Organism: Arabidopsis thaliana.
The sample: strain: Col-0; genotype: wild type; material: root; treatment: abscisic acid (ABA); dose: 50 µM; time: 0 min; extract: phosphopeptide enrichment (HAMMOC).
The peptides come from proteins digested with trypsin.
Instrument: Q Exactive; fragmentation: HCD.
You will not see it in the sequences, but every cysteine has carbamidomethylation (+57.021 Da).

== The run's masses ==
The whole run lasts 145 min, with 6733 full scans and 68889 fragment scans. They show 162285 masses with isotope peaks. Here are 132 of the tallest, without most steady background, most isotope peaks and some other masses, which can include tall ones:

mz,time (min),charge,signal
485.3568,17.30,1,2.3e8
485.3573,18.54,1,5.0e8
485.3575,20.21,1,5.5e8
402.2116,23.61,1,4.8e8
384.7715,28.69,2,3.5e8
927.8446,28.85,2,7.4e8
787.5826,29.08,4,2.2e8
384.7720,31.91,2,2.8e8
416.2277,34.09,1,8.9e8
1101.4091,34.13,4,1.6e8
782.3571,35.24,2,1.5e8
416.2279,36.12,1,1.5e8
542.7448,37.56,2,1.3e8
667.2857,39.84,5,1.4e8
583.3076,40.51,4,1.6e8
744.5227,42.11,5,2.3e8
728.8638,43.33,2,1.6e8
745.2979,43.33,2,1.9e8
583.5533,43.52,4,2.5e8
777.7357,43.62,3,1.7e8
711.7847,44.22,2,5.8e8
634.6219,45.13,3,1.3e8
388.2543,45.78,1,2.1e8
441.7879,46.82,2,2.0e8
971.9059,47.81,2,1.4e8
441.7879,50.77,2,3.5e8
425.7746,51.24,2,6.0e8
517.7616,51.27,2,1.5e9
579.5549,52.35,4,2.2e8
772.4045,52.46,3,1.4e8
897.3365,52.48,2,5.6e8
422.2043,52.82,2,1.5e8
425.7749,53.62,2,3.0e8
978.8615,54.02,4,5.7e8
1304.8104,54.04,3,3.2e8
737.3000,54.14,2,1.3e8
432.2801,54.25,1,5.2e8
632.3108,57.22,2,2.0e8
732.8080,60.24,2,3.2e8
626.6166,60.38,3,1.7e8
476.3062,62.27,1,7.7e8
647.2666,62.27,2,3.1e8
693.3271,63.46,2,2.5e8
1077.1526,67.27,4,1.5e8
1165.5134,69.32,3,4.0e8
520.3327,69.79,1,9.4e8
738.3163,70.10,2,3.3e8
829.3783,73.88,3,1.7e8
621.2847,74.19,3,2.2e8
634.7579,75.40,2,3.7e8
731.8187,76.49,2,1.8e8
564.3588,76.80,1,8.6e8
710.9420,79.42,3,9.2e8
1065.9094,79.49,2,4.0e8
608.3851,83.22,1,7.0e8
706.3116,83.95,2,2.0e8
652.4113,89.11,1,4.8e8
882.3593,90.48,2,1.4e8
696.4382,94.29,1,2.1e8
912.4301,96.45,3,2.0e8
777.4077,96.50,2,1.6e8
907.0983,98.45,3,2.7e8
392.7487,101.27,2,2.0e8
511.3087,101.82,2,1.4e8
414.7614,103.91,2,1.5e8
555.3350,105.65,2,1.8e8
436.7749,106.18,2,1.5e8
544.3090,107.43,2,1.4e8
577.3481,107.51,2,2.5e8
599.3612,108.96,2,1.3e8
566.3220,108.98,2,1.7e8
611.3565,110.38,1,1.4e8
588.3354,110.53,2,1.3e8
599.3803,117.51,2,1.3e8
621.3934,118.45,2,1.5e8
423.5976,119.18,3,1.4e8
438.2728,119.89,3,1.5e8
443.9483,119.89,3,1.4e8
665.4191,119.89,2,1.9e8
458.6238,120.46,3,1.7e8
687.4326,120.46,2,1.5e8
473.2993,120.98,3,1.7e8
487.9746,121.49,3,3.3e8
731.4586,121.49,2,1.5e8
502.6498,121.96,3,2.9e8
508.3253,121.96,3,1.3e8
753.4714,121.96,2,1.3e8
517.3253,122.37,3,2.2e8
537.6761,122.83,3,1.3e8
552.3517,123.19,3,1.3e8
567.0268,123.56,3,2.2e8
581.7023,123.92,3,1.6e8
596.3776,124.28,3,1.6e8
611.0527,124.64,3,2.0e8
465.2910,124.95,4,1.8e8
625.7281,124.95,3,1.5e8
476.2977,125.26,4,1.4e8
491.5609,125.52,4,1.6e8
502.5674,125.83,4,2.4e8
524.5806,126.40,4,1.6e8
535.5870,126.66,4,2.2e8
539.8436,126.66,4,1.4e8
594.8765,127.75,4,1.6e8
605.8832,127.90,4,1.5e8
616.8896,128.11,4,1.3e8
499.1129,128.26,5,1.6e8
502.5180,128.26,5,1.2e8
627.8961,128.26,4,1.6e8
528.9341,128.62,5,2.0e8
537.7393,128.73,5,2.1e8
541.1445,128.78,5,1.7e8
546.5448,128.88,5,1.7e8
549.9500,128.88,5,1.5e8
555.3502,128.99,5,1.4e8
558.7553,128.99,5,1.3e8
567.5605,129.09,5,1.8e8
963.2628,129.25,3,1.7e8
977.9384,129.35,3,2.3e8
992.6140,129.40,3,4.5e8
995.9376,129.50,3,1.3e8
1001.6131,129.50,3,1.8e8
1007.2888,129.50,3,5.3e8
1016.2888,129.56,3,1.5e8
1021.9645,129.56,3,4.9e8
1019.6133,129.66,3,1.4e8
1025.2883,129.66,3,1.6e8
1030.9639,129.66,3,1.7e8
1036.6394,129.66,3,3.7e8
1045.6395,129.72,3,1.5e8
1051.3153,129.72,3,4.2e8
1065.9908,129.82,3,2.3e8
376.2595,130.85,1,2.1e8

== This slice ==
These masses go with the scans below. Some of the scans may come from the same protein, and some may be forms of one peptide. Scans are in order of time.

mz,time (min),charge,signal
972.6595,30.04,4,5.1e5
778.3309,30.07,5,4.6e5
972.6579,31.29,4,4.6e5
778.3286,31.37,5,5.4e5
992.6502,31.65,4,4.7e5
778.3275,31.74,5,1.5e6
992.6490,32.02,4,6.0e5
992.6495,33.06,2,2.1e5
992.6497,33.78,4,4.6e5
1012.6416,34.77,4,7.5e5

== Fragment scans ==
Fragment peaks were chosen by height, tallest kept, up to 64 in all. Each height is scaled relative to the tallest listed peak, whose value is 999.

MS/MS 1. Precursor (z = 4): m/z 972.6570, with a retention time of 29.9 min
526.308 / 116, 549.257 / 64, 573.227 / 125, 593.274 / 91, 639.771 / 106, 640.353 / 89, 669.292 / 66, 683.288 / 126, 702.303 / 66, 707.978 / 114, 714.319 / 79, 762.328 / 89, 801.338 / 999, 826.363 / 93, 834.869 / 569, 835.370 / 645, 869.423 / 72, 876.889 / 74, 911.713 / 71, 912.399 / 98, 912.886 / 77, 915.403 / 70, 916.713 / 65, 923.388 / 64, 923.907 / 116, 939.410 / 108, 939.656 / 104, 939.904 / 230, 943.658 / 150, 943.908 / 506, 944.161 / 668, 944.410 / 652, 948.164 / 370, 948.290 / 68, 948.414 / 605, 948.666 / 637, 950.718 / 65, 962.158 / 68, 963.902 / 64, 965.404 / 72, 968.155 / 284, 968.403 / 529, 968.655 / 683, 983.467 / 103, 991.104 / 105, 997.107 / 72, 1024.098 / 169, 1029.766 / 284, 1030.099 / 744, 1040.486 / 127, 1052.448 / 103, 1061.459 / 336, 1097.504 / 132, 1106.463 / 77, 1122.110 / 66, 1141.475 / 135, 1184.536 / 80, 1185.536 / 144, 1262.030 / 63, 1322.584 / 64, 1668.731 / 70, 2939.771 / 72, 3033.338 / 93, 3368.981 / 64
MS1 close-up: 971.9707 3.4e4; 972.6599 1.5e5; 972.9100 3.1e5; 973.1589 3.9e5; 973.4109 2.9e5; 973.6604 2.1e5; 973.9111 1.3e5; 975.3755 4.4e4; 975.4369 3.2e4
Matches: {"DRDADIDPNEHSSAGKDQST[Phospho]PGSGGESGGGGGGDNHITR": "toss-up, 55%", "DRDADIDPNEHSSAGKDQS[Phospho]TPGSGGESGGGGGGDNHITR": "long shot, 25%", "DRDADIDPNEHSS[Phospho]AGKDQSTPGSGGESGGGGGGDNHITR": "long shot, 5%"}
Peak annotations for the first candidate: {"y4": 526.308, "y12^2+": 549.257, "b5": 573.227, "b11^2+": 639.771, "y5": 640.353, "b12^2+": 683.288, "y16^2+": 714.319, "b14^2+": 762.328, "b7": 801.338, "y19-17^2+": 826.363, "y19^2+": 834.869, "y19^2+ 13C": 835.370, "y8": 869.423, "b17^2+": 912.399, "precursor-98^4+": 948.164, "precursor-98^4+ 13C": 948.414, "precursor-98^4+ 13C2": 948.666, "precursor-18^4+": 968.155, "precursor-17^4+": 968.403, "precursor-17^4+ 13C": 968.655, "y10": 983.467, "y32^3+": 1029.766, "y32^3+ 13C": 1030.099, "y11": 1040.486, "b20-98^2+": 1061.459, "y12": 1097.504, "b10": 1141.475, "y13": 1184.536, "y27^2+": 1262.030, "y19": 1668.731}

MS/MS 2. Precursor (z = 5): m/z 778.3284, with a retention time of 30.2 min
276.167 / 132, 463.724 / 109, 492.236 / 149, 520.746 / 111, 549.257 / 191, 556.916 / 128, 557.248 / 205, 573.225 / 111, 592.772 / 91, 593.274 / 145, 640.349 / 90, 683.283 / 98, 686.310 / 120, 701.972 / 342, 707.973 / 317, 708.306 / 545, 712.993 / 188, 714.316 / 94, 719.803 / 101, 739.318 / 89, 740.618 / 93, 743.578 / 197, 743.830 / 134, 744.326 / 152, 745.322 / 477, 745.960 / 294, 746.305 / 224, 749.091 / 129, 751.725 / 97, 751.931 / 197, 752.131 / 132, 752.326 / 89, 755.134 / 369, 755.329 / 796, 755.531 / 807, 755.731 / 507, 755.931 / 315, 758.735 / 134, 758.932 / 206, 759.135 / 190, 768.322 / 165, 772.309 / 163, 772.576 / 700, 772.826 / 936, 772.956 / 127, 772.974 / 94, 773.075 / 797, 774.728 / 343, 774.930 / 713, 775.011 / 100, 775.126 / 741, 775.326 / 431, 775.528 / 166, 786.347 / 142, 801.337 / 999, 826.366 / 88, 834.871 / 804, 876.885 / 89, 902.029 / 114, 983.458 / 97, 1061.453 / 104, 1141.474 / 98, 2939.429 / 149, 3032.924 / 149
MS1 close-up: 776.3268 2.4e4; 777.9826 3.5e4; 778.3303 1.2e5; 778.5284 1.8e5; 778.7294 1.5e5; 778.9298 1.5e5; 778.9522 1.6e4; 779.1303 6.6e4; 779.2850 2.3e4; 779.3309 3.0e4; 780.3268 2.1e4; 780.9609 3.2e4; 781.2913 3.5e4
Matches: {"DRDADIDPNEHSS[Phospho]AGKDQSTPGSGGESGGGGGGDNHITR": "long shot, 35%", "DRDADIDPNEHSSAGKDQST[Phospho]PGSGGESGGGGGGDNHITR": "long shot, 25%", "DRDADIDPNEHSSAGKDQS[Phospho]TPGSGGESGGGGGGDNHITR": "long shot, 20%", "DRDADIDPNEHS[Phospho]SAGKDQSTPGSGGESGGGGGGDNHITR": "long shot, 15%"}
Peak annotations for the first candidate: {"y2": 276.167, "y9^2+": 463.724, "y10^2+": 492.236, "y11^2+": 520.746, "y12^2+": 549.257, "y19^3+": 556.916, "y19^3+ 13C": 557.248, "b5": 573.225, "y13^2+": 592.772, "y5": 640.349, "b12^2+": 683.283, "b6": 686.310, "y16^2+": 714.316, "precursor-98^5+": 758.735, "precursor-98^5+ 13C": 758.932, "precursor-98^5+ 13C2": 759.135, "b21^3+": 772.974, "precursor-18^5+": 774.728, "precursor-17^5+": 774.930, "precursor-17^5+ 13C": 775.126, "precursor-17^5+ 13C2": 775.326, "precursor-17^5+ 13C3": 775.528, "y18^2+": 786.347, "b7": 801.337, "y19^2+": 834.871, "y20-17^2+": 876.885, "b26^3+": 902.029, "y10": 983.458, "b20-98^2+": 1061.453, "b10": 1141.474}

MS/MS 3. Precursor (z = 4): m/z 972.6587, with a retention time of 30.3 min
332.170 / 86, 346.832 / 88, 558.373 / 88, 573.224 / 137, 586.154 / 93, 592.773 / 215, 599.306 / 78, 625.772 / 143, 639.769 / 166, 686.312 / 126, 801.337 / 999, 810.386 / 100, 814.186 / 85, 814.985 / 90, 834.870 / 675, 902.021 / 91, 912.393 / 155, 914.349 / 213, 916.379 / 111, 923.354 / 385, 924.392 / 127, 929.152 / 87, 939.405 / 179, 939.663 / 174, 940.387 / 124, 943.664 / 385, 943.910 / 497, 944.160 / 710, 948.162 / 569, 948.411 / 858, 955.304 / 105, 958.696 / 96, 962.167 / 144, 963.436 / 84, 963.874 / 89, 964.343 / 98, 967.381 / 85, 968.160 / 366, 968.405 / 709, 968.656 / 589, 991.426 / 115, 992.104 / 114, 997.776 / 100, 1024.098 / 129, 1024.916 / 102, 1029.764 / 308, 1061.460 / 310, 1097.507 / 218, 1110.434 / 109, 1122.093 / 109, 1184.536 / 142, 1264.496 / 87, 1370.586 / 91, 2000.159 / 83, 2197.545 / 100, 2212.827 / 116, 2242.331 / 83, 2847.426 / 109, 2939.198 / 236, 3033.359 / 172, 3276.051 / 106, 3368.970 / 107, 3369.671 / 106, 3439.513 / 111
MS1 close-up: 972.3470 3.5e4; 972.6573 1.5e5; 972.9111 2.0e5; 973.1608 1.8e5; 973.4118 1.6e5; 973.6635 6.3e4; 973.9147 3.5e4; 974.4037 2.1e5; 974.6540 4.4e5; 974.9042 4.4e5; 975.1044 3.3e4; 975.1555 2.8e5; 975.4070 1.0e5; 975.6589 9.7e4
Matches: {"DRDADIDPNEHSSAGKDQST[Phospho]PGSGGESGGGGGGDNHITR": "toss-up, 60%", "DRDADIDPNEHSSAGKDQS[Phospho]TPGSGGESGGGGGGDNHITR": "long shot, 20%", "other": "long shot, 20%"}
Peak annotations for the first candidate: {"b5": 573.224, "y13^2+": 592.773, "b11^2+": 639.769, "b6": 686.312, "b7": 801.337, "y19^2+": 834.870, "b26^3+": 902.021, "b17^2+": 912.393, "y29^3+": 916.379, "precursor-98^4+": 948.162, "precursor-98^4+ 13C": 948.411, "precursor-18^4+": 968.160, "precursor-17^4+": 968.405, "precursor-17^4+ 13C": 968.656, "y32^3+": 1029.764, "b20-98^2+": 1061.460, "y12": 1097.507, "b20^2+": 1110.434, "y13": 1184.536, "y15": 1370.586}

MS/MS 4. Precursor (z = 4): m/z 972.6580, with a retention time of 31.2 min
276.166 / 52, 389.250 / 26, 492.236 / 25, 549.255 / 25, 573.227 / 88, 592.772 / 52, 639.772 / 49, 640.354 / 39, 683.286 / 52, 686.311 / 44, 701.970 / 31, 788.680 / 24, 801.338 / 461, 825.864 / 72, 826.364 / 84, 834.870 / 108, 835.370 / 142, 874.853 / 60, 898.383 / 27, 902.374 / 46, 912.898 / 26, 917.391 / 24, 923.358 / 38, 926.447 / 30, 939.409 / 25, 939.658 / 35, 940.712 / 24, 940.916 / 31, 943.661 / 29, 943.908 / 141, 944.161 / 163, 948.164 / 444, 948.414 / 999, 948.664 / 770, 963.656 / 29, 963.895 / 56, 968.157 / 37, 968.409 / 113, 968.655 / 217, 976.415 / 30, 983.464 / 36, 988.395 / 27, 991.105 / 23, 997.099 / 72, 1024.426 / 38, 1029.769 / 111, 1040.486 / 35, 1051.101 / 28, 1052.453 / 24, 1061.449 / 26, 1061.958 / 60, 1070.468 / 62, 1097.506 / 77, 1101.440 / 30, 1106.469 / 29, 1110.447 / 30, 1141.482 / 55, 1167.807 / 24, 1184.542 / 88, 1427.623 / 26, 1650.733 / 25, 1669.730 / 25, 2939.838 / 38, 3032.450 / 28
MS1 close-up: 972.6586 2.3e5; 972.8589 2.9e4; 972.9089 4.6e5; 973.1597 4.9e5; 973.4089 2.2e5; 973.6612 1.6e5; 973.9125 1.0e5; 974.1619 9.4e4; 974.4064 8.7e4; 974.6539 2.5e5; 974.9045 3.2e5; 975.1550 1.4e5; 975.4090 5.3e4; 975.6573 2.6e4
Matches: {"DRDADIDPNEHSSAGKDQSTPGS[Phospho]GGESGGGGGGDNHITR": "likely, 75%", "DRDADIDPNEHSSAGKDQST[Phospho]PGSGGESGGGGGGDNHITR": "long shot, 15%", "DRDADIDPNEHSSAGKDQS[Phospho]TPGSGGESGGGGGGDNHITR": "long shot, 5%"}
Peak annotations for the first candidate: {"y2": 276.166, "y3": 389.250, "y10^2+": 492.236, "y12^2+": 549.255, "b5": 573.227, "y13^2+": 592.772, "b11^2+": 639.772, "y5": 640.354, "b12^2+": 683.286, "b6": 686.311, "b7": 801.338, "y19-98^2+": 825.864, "y19-98^2+ 13C": 826.364, "y19^2+": 874.853, "b8": 898.383, "y9": 926.447, "precursor-98^4+": 948.164, "precursor-98^4+ 13C": 948.414, "precursor-98^4+ 13C2": 948.664, "precursor-18^4+": 968.157, "precursor-17^4+": 968.409, "precursor-17^4+ 13C": 968.655, "b18^2+": 976.415, "y10": 983.464, "y32^3+": 1029.769, "y11": 1040.486, "b20-18^2+": 1061.449, "b20-17^2+": 1061.958, "b20^2+": 1070.468, "y12": 1097.506, "b10": 1141.482, "y36^3+": 1167.807, "y13": 1184.542, "y16": 1427.623, "y19-98": 1650.733}

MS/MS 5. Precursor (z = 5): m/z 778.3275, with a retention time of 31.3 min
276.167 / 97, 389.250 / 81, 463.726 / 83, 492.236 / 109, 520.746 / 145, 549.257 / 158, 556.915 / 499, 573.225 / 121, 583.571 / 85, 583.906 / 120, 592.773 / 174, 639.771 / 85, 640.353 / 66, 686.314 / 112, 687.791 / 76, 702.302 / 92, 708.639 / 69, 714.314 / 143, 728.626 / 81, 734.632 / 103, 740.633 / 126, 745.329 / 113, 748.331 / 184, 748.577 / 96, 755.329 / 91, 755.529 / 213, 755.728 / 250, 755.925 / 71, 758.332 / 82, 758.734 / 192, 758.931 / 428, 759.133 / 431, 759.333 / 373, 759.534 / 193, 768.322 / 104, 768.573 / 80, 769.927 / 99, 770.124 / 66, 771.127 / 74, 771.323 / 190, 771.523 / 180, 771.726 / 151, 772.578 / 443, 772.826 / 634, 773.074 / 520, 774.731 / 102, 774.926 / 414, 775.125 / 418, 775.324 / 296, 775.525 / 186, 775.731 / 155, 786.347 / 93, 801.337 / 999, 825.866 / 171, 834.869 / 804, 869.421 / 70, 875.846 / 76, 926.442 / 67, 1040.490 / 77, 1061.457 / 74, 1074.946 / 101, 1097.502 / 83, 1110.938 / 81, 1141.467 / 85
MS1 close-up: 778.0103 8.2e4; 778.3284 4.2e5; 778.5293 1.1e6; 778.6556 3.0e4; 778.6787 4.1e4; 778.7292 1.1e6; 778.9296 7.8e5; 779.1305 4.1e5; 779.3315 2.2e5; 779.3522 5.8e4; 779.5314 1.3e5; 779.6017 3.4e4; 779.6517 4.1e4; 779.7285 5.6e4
Matches: {"DRDADIDPNEHS[Phospho]SAGKDQSTPGSGGESGGGGGGDNHITR": "long shot, 25%", "DRDADIDPNEHSSAGKDQST[Phospho]PGSGGESGGGGGGDNHITR": "long shot, 25%", "DRDADIDPNEHSS[Phospho]AGKDQSTPGSGGESGGGGGGDNHITR": "long shot, 25%", "DRDADIDPNEHSSAGKDQS[Phospho]TPGSGGESGGGGGGDNHITR": "long shot, 15%"}
Peak annotations for the first candidate: {"y2": 276.167, "y3": 389.250, "y9^2+": 463.726, "y10^2+": 492.236, "y11^2+": 520.746, "y12^2+": 549.257, "y19^3+": 556.915, "b5": 573.225, "y13^2+": 592.773, "b11^2+": 639.771, "y5": 640.353, "b6": 686.314, "y16^2+": 714.314, "b20^3+": 740.633, "precursor-98^5+": 758.734, "precursor-98^5+ 13C": 758.931, "precursor-98^5+ 13C2": 759.133, "precursor-98^5+ 13C3": 759.333, "precursor-18^5+": 774.731, "precursor-17^5+": 774.926, "precursor-17^5+ 13C": 775.125, "precursor-17^5+ 13C2": 775.324, "precursor-17^5+ 13C3": 775.525, "y18^2+": 786.347, "b7": 801.337, "y19-18^2+": 825.866, "y19^2+": 834.869, "y8": 869.421, "y9": 926.442, "y11": 1040.490, "b20-98^2+": 1061.457, "y12": 1097.502, "b10": 1141.467}

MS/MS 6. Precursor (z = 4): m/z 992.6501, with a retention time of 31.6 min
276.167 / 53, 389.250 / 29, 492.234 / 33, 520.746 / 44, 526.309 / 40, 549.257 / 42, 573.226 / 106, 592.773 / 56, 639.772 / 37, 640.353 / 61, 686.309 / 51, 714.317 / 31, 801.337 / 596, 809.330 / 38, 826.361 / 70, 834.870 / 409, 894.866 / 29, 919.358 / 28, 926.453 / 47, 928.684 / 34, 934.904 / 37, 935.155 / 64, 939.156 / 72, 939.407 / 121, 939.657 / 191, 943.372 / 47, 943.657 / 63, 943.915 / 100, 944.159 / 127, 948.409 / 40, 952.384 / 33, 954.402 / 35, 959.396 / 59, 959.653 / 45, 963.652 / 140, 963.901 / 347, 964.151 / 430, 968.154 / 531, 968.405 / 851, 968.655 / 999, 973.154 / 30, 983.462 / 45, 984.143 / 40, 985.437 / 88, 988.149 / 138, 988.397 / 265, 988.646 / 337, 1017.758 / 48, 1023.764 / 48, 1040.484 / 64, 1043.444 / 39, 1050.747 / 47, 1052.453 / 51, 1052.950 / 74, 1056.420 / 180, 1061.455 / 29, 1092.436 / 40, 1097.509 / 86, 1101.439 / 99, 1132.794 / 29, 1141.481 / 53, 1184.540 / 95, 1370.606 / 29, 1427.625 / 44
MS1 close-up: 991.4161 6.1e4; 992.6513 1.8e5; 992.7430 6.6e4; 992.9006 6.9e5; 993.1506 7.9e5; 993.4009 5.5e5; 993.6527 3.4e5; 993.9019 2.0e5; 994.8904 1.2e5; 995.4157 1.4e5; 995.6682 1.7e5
Matches: {"DRDADIDPNEHS[Phospho]S[Phospho]AGKDQSTPGSGGESGGGGGGDNHITR": "long shot, 25%", "DRDADIDPNEHSS[Phospho]AGKDQST[Phospho]PGSGGESGGGGGGDNHITR": "long shot, 20%", "DRDADIDPNEHS[Phospho]SAGKDQST[Phospho]PGSGGESGGGGGGDNHITR": "long shot, 20%", "DRDADIDPNEHSS[Phospho]AGKDQS[Phospho]TPGSGGESGGGGGGDNHITR": "long shot, 10%", "other": "long shot, 25%"}
Peak annotations for the first candidate: {"y2": 276.167, "y3": 389.250, "y10^2+": 492.234, "y11^2+": 520.746, "y4": 526.309, "y12^2+": 549.257, "b5": 573.226, "y13^2+": 592.773, "b11^2+": 639.772, "y5": 640.353, "b6": 686.309, "y16^2+": 714.317, "b7": 801.337, "y19-17^2+": 826.361, "y19^2+": 834.870, "b26^3+": 928.684, "b17-98^2+": 943.372, "precursor-98^4+": 968.154, "precursor-98^4+ 13C": 968.405, "precursor-98^4+ 13C2": 968.655, "y10": 983.462, "precursor-18^4+": 988.149, "precursor-17^4+": 988.397, "precursor-17^4+ 13C": 988.646, "y11": 1040.484, "y32^3+": 1056.420, "y12": 1097.509, "b20-98^2+": 1101.439, "b10": 1141.481, "y13": 1184.540, "y15": 1370.606, "y16": 1427.625}

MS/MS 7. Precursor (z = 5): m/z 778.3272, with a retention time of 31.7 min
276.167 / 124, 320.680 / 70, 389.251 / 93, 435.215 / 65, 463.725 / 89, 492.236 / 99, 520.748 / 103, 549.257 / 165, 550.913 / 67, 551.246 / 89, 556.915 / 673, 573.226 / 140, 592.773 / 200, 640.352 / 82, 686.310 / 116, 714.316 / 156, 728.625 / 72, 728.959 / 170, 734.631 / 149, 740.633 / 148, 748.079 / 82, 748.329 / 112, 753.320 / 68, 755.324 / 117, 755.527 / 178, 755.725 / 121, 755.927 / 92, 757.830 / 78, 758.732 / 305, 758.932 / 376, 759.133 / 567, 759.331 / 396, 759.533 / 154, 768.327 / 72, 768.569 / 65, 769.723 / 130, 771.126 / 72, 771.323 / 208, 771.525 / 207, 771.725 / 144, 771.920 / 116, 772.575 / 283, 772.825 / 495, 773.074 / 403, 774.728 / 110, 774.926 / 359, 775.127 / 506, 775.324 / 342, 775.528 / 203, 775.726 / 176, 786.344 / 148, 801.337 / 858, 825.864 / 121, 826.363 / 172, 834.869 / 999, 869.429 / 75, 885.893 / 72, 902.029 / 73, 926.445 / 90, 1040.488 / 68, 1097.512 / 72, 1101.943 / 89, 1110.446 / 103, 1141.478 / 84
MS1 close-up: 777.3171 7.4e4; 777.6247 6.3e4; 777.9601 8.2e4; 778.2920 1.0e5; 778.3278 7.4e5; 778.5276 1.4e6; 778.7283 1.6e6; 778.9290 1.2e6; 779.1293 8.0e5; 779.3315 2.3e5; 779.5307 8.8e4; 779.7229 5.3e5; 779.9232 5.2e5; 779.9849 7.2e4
Matches: {"DRDADIDPNEHS[Phospho]SAGKDQSTPGSGGESGGGGGGDNHITR": "toss-up, 40%", "DRDADIDPNEHSS[Phospho]AGKDQSTPGSGGESGGGGGGDNHITR": "long shot, 30%", "DRDADIDPNEHSSAGKDQST[Phospho]PGSGGESGGGGGGDNHITR": "long shot, 10%", "DRDADIDPNEHSSAGKDQS[Phospho]TPGSGGESGGGGGGDNHITR": "long shot, 10%"}
Peak annotations for the first candidate: {"y2": 276.167, "y5^2+": 320.680, "y3": 389.251, "y8^2+": 435.215, "y9^2+": 463.725, "y10^2+": 492.236, "y11^2+": 520.748, "y12^2+": 549.257, "y19^3+": 556.915, "b5": 573.226, "y13^2+": 592.773, "y5": 640.352, "b6": 686.310, "y16^2+": 714.316, "b20^3+": 740.633, "b14-98^2+": 753.320, "y38^5+": 755.324, "y38^5+ 13C": 755.527, "y38^5+ 13C2": 755.725, "y38^5+ 13C3": 755.927, "y17^2+": 757.830, "precursor-98^5+": 758.732, "precursor-98^5+ 13C": 758.932, "precursor-98^5+ 13C2": 759.133, "precursor-98^5+ 13C3": 759.331, "precursor-18^5+": 774.728, "precursor-17^5+": 774.926, "precursor-17^5+ 13C": 775.127, "precursor-17^5+ 13C2": 775.324, "precursor-17^5+ 13C3": 775.528, "y18^2+": 786.344, "b7": 801.337, "y19-18^2+": 825.864, "y19-17^2+": 826.363, "y19^2+": 834.869, "y8": 869.429, "b26^3+": 902.029, "y9": 926.445, "y11": 1040.488, "y12": 1097.512, "b20^2+": 1110.446, "b10": 1141.478}

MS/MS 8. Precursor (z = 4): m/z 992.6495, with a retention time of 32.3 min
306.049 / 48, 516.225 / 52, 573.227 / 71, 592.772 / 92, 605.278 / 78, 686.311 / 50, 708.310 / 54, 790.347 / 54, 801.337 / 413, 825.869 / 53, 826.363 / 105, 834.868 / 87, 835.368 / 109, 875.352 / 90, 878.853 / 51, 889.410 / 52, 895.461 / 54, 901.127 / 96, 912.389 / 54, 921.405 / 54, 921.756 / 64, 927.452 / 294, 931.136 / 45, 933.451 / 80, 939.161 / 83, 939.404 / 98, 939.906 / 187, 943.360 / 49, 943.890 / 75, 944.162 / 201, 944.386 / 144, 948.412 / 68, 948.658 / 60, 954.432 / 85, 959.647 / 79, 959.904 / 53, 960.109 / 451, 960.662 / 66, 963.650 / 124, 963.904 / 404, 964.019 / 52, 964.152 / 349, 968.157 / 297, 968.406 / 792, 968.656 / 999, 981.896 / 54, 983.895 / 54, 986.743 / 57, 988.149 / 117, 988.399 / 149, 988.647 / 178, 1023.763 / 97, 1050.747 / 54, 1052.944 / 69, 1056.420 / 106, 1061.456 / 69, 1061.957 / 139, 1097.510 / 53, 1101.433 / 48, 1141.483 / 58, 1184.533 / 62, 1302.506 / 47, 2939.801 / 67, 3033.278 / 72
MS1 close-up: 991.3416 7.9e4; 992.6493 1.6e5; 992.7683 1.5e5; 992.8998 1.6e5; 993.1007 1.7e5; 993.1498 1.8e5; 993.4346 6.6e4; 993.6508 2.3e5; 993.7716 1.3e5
Matches: {"DRDADIDPNEHSSAGKDQST[Phospho]PGS[Phospho]GGESGGGGGGDNHITR": "long shot, 20%", "DRDADIDPNEHSSAGKDQS[Phospho]T[Phospho]PGSGGESGGGGGGDNHITR": "long shot, 15%", "DRDADIDPNEHSSAGKDQS[Phospho]TPGS[Phospho]GGESGGGGGGDNHITR": "long shot, 10%", "DRDADIDPNEHS[Phospho]S[Phospho]AGKDQSTPGSGGESGGGGGGDNHITR": "long shot, 5%", "other": "toss-up, 50%"}
Peak annotations for the first candidate: {"b5": 573.227, "y13^2+": 592.772, "b6": 686.311, "b7": 801.337, "y19-98^2+": 825.869, "y19-98^2+ 13C": 826.363, "b17^2+": 912.389, "precursor-98^4+": 968.157, "precursor-98^4+ 13C": 968.406, "precursor-98^4+ 13C2": 968.656, "precursor-18^4+": 988.149, "precursor-17^4+": 988.399, "precursor-17^4+ 13C": 988.647, "y32^3+": 1056.420, "b20-98^2+": 1061.456, "b20-98^2+ 13C": 1061.957, "y12": 1097.510, "b20-18^2+": 1101.433, "b10": 1141.483, "y13": 1184.533}

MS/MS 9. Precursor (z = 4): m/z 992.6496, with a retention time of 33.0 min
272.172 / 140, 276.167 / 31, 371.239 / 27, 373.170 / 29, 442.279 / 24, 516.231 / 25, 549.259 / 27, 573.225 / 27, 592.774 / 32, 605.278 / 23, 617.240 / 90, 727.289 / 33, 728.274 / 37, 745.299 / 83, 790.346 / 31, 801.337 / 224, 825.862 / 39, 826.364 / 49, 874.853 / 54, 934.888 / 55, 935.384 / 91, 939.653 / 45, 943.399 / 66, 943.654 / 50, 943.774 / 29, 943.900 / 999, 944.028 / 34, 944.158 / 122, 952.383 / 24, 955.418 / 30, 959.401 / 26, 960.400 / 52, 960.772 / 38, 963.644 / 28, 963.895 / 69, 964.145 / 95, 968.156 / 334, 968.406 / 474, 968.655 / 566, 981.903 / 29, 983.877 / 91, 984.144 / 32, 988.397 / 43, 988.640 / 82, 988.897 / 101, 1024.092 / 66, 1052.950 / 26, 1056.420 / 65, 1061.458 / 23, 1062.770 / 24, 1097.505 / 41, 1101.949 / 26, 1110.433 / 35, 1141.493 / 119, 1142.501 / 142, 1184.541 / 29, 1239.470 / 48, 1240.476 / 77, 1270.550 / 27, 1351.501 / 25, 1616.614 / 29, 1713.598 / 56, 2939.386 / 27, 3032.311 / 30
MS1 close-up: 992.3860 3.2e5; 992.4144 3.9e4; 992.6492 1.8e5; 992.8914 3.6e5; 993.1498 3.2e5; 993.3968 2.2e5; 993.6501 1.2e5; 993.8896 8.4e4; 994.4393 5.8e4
Matches: {"DRDADIDPNEHS[Phospho]SAGKDQSTPGS[Phospho]GGESGGGGGGDNHITR": "long shot, 25%", "DRDADIDPNEHSS[Phospho]AGKDQSTPGS[Phospho]GGESGGGGGGDNHITR": "long shot, 25%", "DRDADIDPNEHSSAGKDQST[Phospho]PGS[Phospho]GGESGGGGGGDNHITR": "long shot, 5%", "other": "toss-up, 45%"}
Peak annotations for the first candidate: {"y2": 276.167, "y3-18": 371.239, "y12^2+": 549.259, "b5": 573.225, "y13^2+": 592.774, "y23^3+": 727.289, "b7": 801.337, "y19-98^2+": 825.862, "y19-98^2+ 13C": 826.364, "y19^2+": 874.853, "b17^2+": 952.383, "y38^4+": 963.895, "y38^4+ 13C": 964.145, "precursor-98^4+": 968.156, "precursor-98^4+ 13C": 968.406, "precursor-98^4+ 13C2": 968.655, "precursor-17^4+": 988.397, "precursor-17^4+ 13C": 988.640, "precursor-17^4+ 13C2": 988.897, "y32^3+": 1056.420, "b20-98^2+": 1061.458, "y12": 1097.505, "y13": 1184.541}

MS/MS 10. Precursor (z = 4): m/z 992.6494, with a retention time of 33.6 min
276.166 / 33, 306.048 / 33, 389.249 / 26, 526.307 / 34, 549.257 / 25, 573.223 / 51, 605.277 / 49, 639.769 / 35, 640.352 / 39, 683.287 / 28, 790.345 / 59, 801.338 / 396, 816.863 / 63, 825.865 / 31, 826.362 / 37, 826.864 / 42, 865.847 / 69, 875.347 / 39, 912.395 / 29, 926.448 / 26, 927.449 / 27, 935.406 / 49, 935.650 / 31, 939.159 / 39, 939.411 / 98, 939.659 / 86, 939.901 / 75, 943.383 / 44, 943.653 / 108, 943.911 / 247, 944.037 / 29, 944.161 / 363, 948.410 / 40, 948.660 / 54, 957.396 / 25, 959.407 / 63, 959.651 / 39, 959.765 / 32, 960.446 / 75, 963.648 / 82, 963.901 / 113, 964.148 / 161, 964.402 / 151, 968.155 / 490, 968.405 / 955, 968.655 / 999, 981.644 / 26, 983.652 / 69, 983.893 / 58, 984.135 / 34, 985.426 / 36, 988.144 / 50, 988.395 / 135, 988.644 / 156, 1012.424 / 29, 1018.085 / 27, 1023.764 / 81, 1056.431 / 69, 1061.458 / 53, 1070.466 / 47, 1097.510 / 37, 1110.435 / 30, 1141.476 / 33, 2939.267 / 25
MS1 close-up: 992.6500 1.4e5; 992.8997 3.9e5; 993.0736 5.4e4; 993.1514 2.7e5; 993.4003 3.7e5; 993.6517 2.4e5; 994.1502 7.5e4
Matches: {"DRDADIDPNEHSSAGKDQST[Phospho]PGSGGES[Phospho]GGGGGGDNHITR": "long shot, 20%", "DRDADIDPNEHSSAGKDQST[Phospho]PGS[Phospho]GGESGGGGGGDNHITR": "long shot, 20%", "DRDADIDPNEHSSAGKDQSTPGS[Phospho]GGES[Phospho]GGGGGGDNHITR": "long shot, 15%", "DRDADIDPNEHSSAGKDQS[Phospho]TPGSGGES[Phospho]GGGGGGDNHITR": "long shot, 15%", "other": "long shot, 30%"}
Peak annotations for the first candidate: {"y2": 276.166, "y3": 389.249, "y4": 526.307, "y12^2+": 549.257, "b5": 573.223, "b11^2+": 639.769, "y5": 640.352, "b12^2+": 683.287, "b7": 801.338, "y19-98^2+": 825.865, "y19-98^2+ 13C": 826.362, "y19-98^2+ 13C2": 826.864, "y19-18^2+": 865.847, "b17^2+": 912.395, "y9": 926.448, "y9 13C": 927.449, "precursor-98^4+": 968.155, "precursor-98^4+ 13C": 968.405, "precursor-98^4+ 13C2": 968.655, "precursor-18^4+": 988.144, "precursor-17^4+": 988.395, "precursor-17^4+ 13C": 988.644, "b9": 1012.424, "y32^3+": 1056.431, "b20-98^2+": 1061.458, "y12": 1097.510, "b20^2+": 1110.435, "b10": 1141.476}

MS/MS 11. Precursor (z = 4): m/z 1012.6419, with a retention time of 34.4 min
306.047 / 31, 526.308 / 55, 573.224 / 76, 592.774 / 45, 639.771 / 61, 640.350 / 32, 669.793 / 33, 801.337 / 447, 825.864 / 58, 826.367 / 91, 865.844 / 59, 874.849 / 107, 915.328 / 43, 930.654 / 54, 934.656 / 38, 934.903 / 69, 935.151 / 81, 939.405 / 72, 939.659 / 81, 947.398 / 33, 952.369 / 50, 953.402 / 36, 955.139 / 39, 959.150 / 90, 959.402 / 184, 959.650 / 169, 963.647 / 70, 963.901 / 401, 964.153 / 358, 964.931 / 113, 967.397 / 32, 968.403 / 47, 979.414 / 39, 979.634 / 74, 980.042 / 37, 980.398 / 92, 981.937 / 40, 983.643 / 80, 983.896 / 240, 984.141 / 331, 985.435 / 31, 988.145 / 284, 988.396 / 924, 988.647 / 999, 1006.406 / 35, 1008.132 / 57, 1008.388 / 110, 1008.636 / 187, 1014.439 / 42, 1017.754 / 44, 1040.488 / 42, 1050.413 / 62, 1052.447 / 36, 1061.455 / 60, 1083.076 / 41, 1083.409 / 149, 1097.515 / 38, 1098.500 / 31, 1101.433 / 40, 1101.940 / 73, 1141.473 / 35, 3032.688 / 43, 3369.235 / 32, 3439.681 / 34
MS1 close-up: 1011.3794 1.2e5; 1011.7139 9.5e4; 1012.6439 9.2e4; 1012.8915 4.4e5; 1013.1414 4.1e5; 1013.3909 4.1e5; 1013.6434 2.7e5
Matches: {"DRDADIDPNEHSS[Phospho]AGKDQST[Phospho]PGS[Phospho]GGESGGGGGGDNHITR": "long shot, 25%", "DRDADIDPNEHS[Phospho]SAGKDQST[Phospho]PGS[Phospho]GGESGGGGGGDNHITR": "long shot, 25%", "DRDADIDPNEHSS[Phospho]AGKDQS[Phospho]TPGS[Phospho]GGESGGGGGGDNHITR": "long shot, 10%", "DRDADIDPNEHS[Phospho]SAGKDQS[Phospho]TPGS[Phospho]GGESGGGGGGDNHITR": "long shot, 10%", "other": "long shot, 30%"}
Peak annotations for the first candidate: {"y4": 526.308, "b5": 573.224, "y13^2+": 592.774, "b11^2+": 639.771, "y5": 640.350, "b7": 801.337, "y19-98^2+": 825.864, "y19-98^2+ 13C": 826.367, "y19-18^2+": 865.844, "y19^2+": 874.849, "b17^2+": 952.369, "precursor-98^4+": 988.145, "precursor-98^4+ 13C": 988.396, "precursor-98^4+ 13C2": 988.647, "precursor-18^4+": 1008.132, "precursor-17^4+": 1008.388, "precursor-17^4+ 13C": 1008.636, "y11": 1040.488, "y32^3+": 1083.076, "y32^3+ 13C": 1083.409, "y12": 1097.515, "b20-98^2+": 1101.433, "b20-98^2+ 13C": 1101.940, "b10": 1141.473}

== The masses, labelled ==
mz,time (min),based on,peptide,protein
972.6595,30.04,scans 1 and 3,DRDADIDPNEHSSAGKDQST[Phospho]PGSGGESGGGGGGDNHITR (uncertain),"AHL22, if the peptide is right"
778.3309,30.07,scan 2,DRDADIDPNEHSS[Phospho]AGKDQSTPGSGGESGGGGGGDNHITR (site uncertain),AHL22
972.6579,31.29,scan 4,DRDADIDPNEHSSAGKDQSTPGS[Phospho]GGESGGGGGGDNHITR (site uncertain),AHL22
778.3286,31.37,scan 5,DRDADIDPNEHS[Phospho]SAGKDQSTPGSGGESGGGGGGDNHITR (site uncertain),AHL22
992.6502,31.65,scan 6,DRDADIDPNEHS[Phospho]S[Phospho]AGKDQSTPGSGGESGGGGGGDNHITR (only a guess),"AHL22, if the peptide is right"
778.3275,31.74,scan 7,DRDADIDPNEHS[Phospho]SAGKDQSTPGSGGESGGGGGGDNHITR (site uncertain),AHL22
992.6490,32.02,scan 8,DRDADIDPNEHSSAGKDQST[Phospho]PGS[Phospho]GGESGGGGGGDNHITR (only a guess),"AHL22, if the peptide is right"
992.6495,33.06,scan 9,DRDADIDPNEHS[Phospho]SAGKDQSTPGS[Phospho]GGESGGGGGGDNHITR (only a guess),"AHL22, if the peptide is right"
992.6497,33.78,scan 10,DRDADIDPNEHSSAGKDQST[Phospho]PGSGGES[Phospho]GGGGGGDNHITR (only a guess),"AHL22, if the peptide is right"
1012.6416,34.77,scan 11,DRDADIDPNEHSS[Phospho]AGKDQST[Phospho]PGS[Phospho]GGESGGGGGGDNHITR (only a guess),"AHL22, if the peptide is right"